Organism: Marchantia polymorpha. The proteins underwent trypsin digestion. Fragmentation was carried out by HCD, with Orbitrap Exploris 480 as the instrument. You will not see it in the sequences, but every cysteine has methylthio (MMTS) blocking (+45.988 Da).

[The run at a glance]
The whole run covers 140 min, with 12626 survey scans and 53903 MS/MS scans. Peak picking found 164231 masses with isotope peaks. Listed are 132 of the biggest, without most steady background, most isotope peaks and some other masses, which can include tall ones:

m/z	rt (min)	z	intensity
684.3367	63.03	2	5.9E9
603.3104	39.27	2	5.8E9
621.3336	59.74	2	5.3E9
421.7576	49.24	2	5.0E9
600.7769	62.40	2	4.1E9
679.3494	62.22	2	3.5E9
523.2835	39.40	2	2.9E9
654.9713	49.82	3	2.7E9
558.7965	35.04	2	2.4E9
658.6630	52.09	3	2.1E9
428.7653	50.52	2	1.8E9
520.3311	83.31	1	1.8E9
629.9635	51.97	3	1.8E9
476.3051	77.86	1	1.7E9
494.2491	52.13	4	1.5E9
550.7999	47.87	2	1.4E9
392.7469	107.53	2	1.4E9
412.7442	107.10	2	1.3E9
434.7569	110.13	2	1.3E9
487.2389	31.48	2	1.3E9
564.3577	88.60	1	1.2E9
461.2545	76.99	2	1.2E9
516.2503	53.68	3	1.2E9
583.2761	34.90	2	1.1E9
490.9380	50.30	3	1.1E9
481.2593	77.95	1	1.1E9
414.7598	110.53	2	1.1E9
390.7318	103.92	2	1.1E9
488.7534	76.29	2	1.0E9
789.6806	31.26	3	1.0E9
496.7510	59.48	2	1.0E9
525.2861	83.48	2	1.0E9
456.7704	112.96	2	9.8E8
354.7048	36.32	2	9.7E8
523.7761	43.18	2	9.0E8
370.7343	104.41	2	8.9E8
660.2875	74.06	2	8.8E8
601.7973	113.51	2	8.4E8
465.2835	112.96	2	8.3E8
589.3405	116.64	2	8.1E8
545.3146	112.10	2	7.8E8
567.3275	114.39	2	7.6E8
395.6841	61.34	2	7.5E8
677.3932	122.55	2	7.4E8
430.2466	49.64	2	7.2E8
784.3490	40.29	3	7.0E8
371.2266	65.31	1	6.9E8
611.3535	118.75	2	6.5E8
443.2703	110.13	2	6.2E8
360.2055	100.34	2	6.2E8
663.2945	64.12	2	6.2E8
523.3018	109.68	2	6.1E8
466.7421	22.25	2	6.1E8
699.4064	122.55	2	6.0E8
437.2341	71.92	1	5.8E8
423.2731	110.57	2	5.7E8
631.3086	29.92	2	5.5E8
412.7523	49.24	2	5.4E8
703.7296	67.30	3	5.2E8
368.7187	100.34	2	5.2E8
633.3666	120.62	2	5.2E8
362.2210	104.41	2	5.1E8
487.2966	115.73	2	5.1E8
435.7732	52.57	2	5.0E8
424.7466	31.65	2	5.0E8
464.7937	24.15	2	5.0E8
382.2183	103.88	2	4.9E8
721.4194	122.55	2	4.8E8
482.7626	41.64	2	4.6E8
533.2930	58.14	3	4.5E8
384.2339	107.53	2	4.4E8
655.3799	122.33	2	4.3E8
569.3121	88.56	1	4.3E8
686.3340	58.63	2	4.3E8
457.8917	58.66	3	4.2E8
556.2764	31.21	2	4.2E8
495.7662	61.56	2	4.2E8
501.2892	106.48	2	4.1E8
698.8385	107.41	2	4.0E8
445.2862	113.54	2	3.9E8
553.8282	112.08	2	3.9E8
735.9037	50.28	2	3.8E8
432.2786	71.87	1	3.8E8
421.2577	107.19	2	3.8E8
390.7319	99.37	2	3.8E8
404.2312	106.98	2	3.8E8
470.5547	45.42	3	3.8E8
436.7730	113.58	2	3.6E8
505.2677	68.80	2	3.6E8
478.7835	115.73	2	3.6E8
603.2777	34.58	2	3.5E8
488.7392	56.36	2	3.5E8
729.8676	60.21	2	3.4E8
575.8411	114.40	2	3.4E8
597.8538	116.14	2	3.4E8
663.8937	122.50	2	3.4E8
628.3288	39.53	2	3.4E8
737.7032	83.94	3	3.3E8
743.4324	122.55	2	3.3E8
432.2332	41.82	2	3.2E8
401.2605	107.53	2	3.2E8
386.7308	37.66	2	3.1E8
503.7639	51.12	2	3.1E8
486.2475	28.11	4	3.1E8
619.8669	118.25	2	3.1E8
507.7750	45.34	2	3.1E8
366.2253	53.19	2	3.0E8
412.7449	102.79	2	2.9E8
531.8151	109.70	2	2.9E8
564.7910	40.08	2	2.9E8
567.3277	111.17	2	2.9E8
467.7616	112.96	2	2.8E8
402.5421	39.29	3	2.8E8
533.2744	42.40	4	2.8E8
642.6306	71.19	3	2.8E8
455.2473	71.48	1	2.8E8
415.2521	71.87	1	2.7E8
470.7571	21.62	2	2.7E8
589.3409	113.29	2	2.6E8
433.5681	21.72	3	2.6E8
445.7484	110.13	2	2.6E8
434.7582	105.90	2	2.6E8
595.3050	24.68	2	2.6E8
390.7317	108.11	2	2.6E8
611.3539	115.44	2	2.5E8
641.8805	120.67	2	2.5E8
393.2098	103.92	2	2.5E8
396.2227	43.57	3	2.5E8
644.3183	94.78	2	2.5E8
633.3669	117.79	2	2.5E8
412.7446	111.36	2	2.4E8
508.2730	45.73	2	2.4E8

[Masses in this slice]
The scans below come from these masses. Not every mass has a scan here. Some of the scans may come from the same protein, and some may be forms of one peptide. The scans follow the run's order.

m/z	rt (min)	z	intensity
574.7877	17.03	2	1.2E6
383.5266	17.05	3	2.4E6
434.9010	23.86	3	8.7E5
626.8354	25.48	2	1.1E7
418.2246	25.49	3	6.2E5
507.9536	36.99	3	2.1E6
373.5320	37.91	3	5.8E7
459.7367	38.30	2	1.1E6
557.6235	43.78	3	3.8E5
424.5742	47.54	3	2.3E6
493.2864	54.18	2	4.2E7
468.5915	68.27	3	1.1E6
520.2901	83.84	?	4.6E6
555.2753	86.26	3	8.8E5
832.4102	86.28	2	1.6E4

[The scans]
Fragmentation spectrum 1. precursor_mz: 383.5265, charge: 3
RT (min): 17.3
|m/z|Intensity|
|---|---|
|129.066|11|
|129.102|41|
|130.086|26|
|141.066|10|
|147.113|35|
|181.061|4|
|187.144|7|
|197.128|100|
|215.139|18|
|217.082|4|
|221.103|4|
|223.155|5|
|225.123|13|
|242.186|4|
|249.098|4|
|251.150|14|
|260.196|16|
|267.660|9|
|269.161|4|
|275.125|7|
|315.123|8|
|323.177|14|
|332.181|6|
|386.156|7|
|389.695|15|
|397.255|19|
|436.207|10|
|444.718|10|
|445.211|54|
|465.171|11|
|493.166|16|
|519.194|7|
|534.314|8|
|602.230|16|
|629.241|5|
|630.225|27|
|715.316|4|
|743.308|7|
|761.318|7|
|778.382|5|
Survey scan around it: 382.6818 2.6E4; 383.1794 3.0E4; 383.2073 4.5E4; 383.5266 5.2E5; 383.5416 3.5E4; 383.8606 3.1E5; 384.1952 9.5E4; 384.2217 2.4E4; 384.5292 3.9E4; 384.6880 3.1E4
Identified fragments: {"y1-H2O": 129.102, "y1-NH3": 130.086, "y1": 147.113, "a2": 215.139, "internal HL-CO": 223.155, "b2-H2O": 225.123, "y2-H2O": 242.186, "internal HL": 251.150, "y2": 260.196, "y4 2+": 267.660, "internal HH": 275.125, "y5-H2O 2+": 323.177, "y5 2+": 332.181, "y6 2+": 389.695, "y3": 397.255, "y7-H2O 2+": 444.718, "y7-NH3 2+": 445.211, "internal DEHH": 519.194, "y4": 534.314, "y6": 778.382}
Likeliest peptide: ELQDEHHLK (confident, 99%)

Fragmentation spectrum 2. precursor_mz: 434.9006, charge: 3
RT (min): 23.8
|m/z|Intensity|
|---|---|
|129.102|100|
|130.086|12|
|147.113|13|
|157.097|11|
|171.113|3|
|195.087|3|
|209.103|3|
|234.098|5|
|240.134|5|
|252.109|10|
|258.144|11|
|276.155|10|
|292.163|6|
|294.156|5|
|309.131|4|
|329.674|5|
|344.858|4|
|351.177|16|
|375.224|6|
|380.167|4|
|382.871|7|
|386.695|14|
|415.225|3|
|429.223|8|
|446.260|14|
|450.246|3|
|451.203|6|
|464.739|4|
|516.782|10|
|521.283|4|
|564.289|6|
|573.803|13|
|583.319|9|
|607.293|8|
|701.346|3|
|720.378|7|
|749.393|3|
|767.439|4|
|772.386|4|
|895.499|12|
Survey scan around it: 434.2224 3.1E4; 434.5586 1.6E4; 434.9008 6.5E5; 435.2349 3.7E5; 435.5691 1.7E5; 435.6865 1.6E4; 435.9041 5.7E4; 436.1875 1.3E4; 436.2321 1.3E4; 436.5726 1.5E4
Identified fragments: {"a2": 129.102, "y1-NH3": 130.086, "y1": 147.113, "b2": 157.097, "internal AV": 171.113, "internal GH": 195.087, "internal HA": 209.103, "internal GGH": 252.109, "y2-H2O": 258.144, "y2": 276.155, "y5 2+": 292.163, "internal GGHG": 309.131, "internal VGGH": 351.177, "y3": 375.224, "y12 3+": 382.871, "b10 2+": 429.223, "y4": 446.260, "b11 2+": 464.739, "y10 2+": 516.782, "y12 2+": 573.803, "y5": 583.319, "b8": 607.293, "b9": 720.378, "y7": 767.439, "y9": 895.499}
Likeliest peptide: GVGGHGAALHAVEK (confident, 99%)

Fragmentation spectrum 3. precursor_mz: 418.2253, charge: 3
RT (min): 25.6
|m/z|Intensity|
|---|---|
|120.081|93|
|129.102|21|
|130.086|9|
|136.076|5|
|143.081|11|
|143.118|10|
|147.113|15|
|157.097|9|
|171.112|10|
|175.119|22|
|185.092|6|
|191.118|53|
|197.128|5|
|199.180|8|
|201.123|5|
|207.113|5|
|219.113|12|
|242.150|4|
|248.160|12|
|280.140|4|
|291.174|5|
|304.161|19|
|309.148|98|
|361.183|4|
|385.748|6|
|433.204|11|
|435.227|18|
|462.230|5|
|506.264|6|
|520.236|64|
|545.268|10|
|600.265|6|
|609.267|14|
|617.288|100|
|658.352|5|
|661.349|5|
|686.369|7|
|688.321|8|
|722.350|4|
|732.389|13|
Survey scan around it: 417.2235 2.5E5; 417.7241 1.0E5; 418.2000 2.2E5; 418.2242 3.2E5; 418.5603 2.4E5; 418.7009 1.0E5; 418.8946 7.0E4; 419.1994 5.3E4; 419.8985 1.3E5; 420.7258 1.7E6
Identified fragments: {"y1-H2O": 129.102, "y1-NH3": 130.086, "b2": 143.081, "y1": 147.113, "b3": 242.150, "y2": 248.160, "y8 2+": 435.227, "y9-NH3 2+": 462.230, "y10 2+": 506.264, "b12-NH3 2+": 545.268, "y6": 661.349, "y7": 732.389}
Likeliest peptide: AAVAAHADNLATK (probable, 90%)

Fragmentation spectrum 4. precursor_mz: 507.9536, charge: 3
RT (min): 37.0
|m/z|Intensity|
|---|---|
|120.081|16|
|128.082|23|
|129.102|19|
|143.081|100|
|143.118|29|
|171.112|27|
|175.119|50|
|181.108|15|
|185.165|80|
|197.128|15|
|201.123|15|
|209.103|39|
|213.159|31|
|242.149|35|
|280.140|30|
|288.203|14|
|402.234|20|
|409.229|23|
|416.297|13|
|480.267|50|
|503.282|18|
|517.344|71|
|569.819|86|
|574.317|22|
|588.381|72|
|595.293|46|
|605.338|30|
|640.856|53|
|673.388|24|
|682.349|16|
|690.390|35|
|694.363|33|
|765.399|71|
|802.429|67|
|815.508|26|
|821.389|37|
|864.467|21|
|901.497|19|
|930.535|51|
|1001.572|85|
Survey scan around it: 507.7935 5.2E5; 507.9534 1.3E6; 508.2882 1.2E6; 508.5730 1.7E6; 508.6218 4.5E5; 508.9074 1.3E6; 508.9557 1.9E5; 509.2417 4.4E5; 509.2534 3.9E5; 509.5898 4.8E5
Relative to scan 3, the neutral mass is about 269.18 Da heavier. Shared peaks include scan 3's b2 and b3. Moved by the same mass, divided by the ion's charge: scan 3's y1 to 416.297 (y3 here), y2 to 517.344 (y4 here), y6 to 930.535 (y8 here), y7 to 1001.572 (y9 here), y8 2+ to 569.819 (y10 2+ here).
Identified fragments: {"b2": 143.081, "internal AV-CO": 143.118, "internal AV": 171.112, "y1": 175.119, "internal AH-CO": 181.108, "internal AH": 209.103, "b3": 242.149, "internal AAH": 280.140, "y2": 288.203, "y3": 416.297, "y4": 517.344, "y10 2+": 569.819, "y5": 588.381, "y11 2+": 605.338, "y12 2+": 640.856, "y13 2+": 690.390, "y7": 815.508, "b9": 821.389, "y8": 930.535, "y9": 1001.572}
Likeliest peptide: AAVAAHADNLATKIR (confident, 99%)
Probably mixed in: IVEVATGPTK, 2+, precursor 507.79. Ions: b2 213.159, y4 402.234, y5 503.282, y6 574.317, y7 673.388, y8 802.429, y9 901.497

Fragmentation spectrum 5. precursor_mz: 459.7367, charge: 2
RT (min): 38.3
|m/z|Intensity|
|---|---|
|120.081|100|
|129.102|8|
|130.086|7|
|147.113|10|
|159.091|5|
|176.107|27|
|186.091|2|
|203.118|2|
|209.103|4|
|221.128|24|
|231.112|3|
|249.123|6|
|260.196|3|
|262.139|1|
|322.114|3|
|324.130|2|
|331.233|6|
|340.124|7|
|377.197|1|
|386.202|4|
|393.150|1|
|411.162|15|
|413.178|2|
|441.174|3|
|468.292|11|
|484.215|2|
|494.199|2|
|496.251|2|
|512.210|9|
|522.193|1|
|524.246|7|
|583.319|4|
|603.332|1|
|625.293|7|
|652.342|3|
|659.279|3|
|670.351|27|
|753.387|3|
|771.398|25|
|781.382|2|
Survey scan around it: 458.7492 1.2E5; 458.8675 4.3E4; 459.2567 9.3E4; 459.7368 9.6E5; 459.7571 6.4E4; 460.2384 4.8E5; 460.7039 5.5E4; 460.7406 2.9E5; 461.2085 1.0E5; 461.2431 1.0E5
Identified fragments: {"F immonium": 120.081, "y1-H2O": 129.102, "y1-NH3": 130.086, "y1": 147.113, "internal HA": 209.103, "a2": 221.128, "b2-H2O": 231.112, "b2": 249.123, "y2": 260.196, "internal SDH-H2O": 322.114, "internal DHA": 324.130, "y3": 331.233, "internal SDH": 340.124, "y7-H2O 2+": 377.197, "y7 2+": 386.202, "internal SDHA": 411.162, "internal TSDH": 441.174, "y4": 468.292, "y5": 583.319, "y6-H2O": 652.342, "b6": 659.279, "y6": 670.351, "y7-H2O": 753.387, "y7": 771.398}
Likeliest peptide: FTSDHALK (confident, 99%)

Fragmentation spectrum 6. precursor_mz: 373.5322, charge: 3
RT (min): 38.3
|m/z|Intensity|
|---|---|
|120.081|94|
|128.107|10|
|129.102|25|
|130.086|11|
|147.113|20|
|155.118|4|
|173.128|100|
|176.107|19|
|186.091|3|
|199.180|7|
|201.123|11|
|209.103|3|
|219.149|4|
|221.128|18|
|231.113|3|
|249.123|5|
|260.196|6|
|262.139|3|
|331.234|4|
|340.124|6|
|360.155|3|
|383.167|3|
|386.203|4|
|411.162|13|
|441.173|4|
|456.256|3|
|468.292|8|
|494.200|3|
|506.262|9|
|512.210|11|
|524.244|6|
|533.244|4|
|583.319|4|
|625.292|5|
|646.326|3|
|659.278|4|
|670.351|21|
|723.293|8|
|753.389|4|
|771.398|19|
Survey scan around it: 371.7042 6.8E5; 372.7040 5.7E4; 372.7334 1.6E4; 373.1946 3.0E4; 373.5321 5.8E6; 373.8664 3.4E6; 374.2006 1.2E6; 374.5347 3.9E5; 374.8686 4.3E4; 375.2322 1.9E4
Against scan 5, this peptide measures about 200.12 Da heavier. Recurring here: that scan's y1, y2, y3, y4, y5, y6, y7 and y7 2+.
Identified fragments: {"F immonium": 120.081, "y1-H2O": 129.102, "y1-NH3": 130.086, "y1": 147.113, "a2": 173.128, "b2": 201.123, "internal HA": 209.103, "internal FT-CO": 221.128, "internal FT-H2O": 231.113, "internal FT": 249.123, "y2": 260.196, "y3": 331.234, "internal SDH": 340.124, "y7 2+": 386.203, "internal SDHA": 411.162, "internal TSDH": 441.173, "y4": 468.292, "y5": 583.319, "y6": 670.351, "y7-H2O": 753.389, "y7": 771.398}
Likeliest peptide: TVFTSDHALK (confident, 99%)

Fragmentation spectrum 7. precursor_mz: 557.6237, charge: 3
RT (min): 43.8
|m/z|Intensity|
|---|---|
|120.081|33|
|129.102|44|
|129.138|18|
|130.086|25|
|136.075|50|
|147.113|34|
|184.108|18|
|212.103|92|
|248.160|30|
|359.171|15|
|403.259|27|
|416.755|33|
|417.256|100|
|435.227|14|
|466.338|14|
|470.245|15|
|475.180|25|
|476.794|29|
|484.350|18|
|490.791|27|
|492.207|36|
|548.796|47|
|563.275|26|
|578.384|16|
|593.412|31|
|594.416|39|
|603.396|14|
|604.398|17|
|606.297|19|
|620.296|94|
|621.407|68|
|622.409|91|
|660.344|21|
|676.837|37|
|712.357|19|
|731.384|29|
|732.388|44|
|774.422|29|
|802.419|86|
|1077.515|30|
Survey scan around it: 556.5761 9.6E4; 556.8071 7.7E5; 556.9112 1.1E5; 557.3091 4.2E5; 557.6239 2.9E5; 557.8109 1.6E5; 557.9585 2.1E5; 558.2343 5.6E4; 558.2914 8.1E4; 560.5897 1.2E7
Relative to scan 3, this peptide measures about 418.20 Da heavier. The peaks in common include scan 3's y1, y2, y7 and y8 2+. Shifted by that mass: scan 3's b3 to 660.344 (b6 here).
Identified fragments: {"F immonium": 120.081, "y1-H2O": 129.102, "y1-NH3": 130.086, "y1": 147.113, "y2": 248.160, "y8 2+": 435.227, "b9 2+": 470.245, "b11 2+": 563.275, "b12 2+": 620.296, "b6": 660.344, "b13 2+": 676.837, "b14 2+": 712.357, "b7": 731.384, "y7": 732.388, "a8": 774.422, "b8": 802.419}
Likeliest peptide: FDRAAVAAHADNLATK (confident, 99%)

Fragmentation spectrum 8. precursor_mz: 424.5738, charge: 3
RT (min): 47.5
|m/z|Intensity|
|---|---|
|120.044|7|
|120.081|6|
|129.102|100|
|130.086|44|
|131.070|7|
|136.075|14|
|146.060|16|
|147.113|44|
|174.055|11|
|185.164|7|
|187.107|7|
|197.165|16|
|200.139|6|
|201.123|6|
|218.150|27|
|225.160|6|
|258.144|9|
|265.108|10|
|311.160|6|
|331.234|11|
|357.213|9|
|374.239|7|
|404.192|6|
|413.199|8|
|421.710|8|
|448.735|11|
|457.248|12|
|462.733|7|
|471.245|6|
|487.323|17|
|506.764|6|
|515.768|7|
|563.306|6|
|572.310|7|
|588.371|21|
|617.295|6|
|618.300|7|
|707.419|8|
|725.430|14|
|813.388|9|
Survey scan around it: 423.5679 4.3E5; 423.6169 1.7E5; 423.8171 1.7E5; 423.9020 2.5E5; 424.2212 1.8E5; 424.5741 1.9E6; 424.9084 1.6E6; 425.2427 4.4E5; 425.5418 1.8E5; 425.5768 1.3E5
Identified fragments: {"y1-H2O": 129.102, "y1-NH3": 130.086, "y1": 147.113, "y2-H2O": 200.139, "y2-NH3": 201.123, "y2": 218.150, "b2-NH3": 225.160, "internal TGV": 258.144, "y3": 331.234, "b3": 357.213, "b7-NH3 2+": 413.199, "b7 2+": 421.710, "b8-NH3 2+": 462.733, "b8 2+": 471.245, "y5": 487.323, "y9-H2O 2+": 506.764, "y9 2+": 515.768, "b10 2+": 563.306, "y10 2+": 572.310, "y6": 588.371, "y7-H2O": 707.419, "y7": 725.430}
Likeliest peptide: KIDW[+3.9949]HTGVLAK (probable, 90%)

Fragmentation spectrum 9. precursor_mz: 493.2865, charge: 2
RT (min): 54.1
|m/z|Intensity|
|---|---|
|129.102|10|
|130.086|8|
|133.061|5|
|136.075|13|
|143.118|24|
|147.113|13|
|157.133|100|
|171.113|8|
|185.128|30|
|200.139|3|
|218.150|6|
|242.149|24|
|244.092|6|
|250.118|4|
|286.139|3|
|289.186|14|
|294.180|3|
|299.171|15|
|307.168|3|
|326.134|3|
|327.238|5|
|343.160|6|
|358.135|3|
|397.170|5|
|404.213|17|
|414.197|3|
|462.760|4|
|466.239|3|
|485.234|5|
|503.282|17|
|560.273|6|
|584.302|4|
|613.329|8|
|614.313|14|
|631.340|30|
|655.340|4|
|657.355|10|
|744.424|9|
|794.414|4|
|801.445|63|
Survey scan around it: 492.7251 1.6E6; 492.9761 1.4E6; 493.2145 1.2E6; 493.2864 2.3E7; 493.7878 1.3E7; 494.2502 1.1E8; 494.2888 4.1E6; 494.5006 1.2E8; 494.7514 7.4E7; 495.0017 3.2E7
Identified fragments: {"y1-H2O": 129.102, "y1-NH3": 130.086, "internal LG-CO": 143.118, "y1": 147.113, "a2": 157.133, "internal LG": 171.113, "b2": 185.128, "y2-H2O": 200.139, "y2": 218.150, "b3": 242.149, "internal VDA": 286.139, "y3": 289.186, "internal GIQ": 299.171, "y6-H2O 2+": 307.168, "internal QVD": 343.160, "y4": 404.213, "internal QVDA": 414.197, "y5": 503.282, "y6-H2O": 613.329, "y6-NH3": 614.313, "y6": 631.340, "y7": 744.424, "y8": 801.445}
Likeliest peptide: ALGIQVDAAK (confident, 99%)

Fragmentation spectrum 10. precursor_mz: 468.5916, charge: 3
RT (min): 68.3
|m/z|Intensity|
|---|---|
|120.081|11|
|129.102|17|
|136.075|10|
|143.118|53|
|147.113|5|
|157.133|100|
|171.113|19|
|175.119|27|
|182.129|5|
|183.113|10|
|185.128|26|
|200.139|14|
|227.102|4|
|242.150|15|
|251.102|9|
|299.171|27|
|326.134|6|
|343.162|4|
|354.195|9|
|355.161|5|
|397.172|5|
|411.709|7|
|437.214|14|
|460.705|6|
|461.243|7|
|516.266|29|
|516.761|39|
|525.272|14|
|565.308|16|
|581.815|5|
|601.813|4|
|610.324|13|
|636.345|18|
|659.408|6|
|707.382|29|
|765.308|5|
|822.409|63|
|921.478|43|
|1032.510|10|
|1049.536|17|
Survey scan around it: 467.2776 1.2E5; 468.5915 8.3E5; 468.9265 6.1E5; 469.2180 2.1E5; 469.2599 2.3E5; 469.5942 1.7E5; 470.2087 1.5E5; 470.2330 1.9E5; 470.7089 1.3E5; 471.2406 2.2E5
Compared with scan 9, the neutral mass is about 418.19 Da heavier. Shared peaks include that scan's b2 and b3. Moved by the same mass: scan 9's y1 to 565.308 (y4 here), y2 to 636.345 (y5 here), y3 to 707.382 (y6 here), y4 to 822.409 (y7 here), y5 to 921.478 (y8 here).
Identified fragments: {"F immonium": 120.081, "internal LG-CO": 143.118, "a2": 157.133, "internal LG": 171.113, "y1": 175.119, "b2": 185.128, "internal AK": 200.139, "b3": 242.150, "internal GIQ": 299.171, "internal QVD": 343.162, "y6 2+": 354.195, "y7 2+": 411.709, "y3": 437.214, "y8 2+": 461.243, "y9-H2O 2+": 516.266, "y9-NH3 2+": 516.761, "y9 2+": 525.272, "y4": 565.308, "y10 2+": 581.815, "y11-NH3 2+": 601.813, "y11 2+": 610.324, "y5": 636.345, "y6": 707.382, "y7": 822.409, "y8": 921.478, "y9-NH3": 1032.510, "y9": 1049.536}
Likeliest peptide: ALGIQVDAAKFDR (confident, 99%)

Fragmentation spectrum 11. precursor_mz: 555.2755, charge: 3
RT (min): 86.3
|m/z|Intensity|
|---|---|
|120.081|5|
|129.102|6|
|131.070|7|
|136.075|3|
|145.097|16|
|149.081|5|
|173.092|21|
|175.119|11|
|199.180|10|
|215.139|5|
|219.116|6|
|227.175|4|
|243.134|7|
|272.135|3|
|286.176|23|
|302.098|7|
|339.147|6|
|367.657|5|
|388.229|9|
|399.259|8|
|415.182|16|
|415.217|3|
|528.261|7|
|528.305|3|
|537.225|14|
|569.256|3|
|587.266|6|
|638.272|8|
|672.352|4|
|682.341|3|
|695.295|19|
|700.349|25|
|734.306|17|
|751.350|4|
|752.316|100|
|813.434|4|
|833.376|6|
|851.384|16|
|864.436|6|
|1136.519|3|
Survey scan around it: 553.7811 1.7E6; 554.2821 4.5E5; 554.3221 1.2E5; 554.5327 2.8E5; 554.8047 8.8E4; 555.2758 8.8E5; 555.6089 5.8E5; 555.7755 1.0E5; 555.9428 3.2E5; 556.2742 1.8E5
Identified fragments: {"a2": 145.097, "b2": 173.092, "y1": 175.119, "internal II-CO": 199.180, "internal IE-CO": 215.139, "internal II": 227.175, "internal IE": 243.134, "y2-NH3": 272.135, "b3": 286.176, "internal EGD": 302.098, "y6-H2O 2+": 339.147, "y7-H2O 2+": 367.657, "y3": 388.229, "b4": 399.259, "internal IEGD": 415.182, "b5": 528.305, "y4": 537.225, "y5": 638.272, "a7": 672.352, "b7-H2O": 682.341, "y6": 695.295, "b7": 700.349, "y7-H2O": 734.306, "y7": 752.316, "b8": 813.434, "y8-H2O": 833.376, "y8": 851.384, "y11": 1136.519}
Likeliest peptide: TAIIEGDIVGGTCVNR (confident, 99%)

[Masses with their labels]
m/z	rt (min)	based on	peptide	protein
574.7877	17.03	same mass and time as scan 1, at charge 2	ELQDEHHLK	Dihydrolipoyl dehydrogenase (A0A176VSI1)
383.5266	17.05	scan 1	ELQDEHHLK	Dihydrolipoyl dehydrogenase (A0A176VSI1)
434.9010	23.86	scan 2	GVGGHGAALHAVEK	Dihydrolipoyl dehydrogenase (A0A176VSI1)
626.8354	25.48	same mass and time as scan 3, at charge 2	AAVAAHADNLATK	Dihydrolipoyl dehydrogenase (A0A176VSI1)
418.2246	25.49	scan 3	AAVAAHADNLATK	Dihydrolipoyl dehydrogenase (A0A176VSI1)
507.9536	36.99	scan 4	AAVAAHADNLATKIR	Dihydrolipoyl dehydrogenase (A0A176VSI1)
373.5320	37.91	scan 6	TVFTSDHALK	Dihydrolipoyl dehydrogenase (A0A176VSI1)
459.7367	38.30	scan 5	FTSDHALK	Dihydrolipoyl dehydrogenase (A0A176VSI1)
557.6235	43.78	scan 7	FDRAAVAAHADNLATK	Dihydrolipoyl dehydrogenase (A0A176VSI1)
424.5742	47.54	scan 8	KIDW[+3.9949]HTGVLAK	Dihydrolipoyl dehydrogenase (A0A176VSI1)
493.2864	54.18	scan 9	ALGIQVDAAK	Dihydrolipoyl dehydrogenase (A0A176VSI1)
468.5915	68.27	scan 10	ALGIQVDAAKFDR	Dihydrolipoyl dehydrogenase (A0A176VSI1)
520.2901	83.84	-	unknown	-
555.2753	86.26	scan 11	TAIIEGDIVGGTCVNR	Dihydrolipoyl dehydrogenase (A0A176VSI1)
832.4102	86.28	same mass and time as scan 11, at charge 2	TAIIEGDIVGGTCVNR	Dihydrolipoyl dehydrogenase (A0A176VSI1)

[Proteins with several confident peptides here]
- Scans 1, 2, 3, 4, 5, 6, 7, 8, 9, 10 and 11: 11 peptides of Dihydrolipoyl dehydrogenase (AXG93_369s1030, A0A176VSI1). These scans cover residues 101-114, 118-133, 150-186, 250-259 and 320-330 of its 580 residues.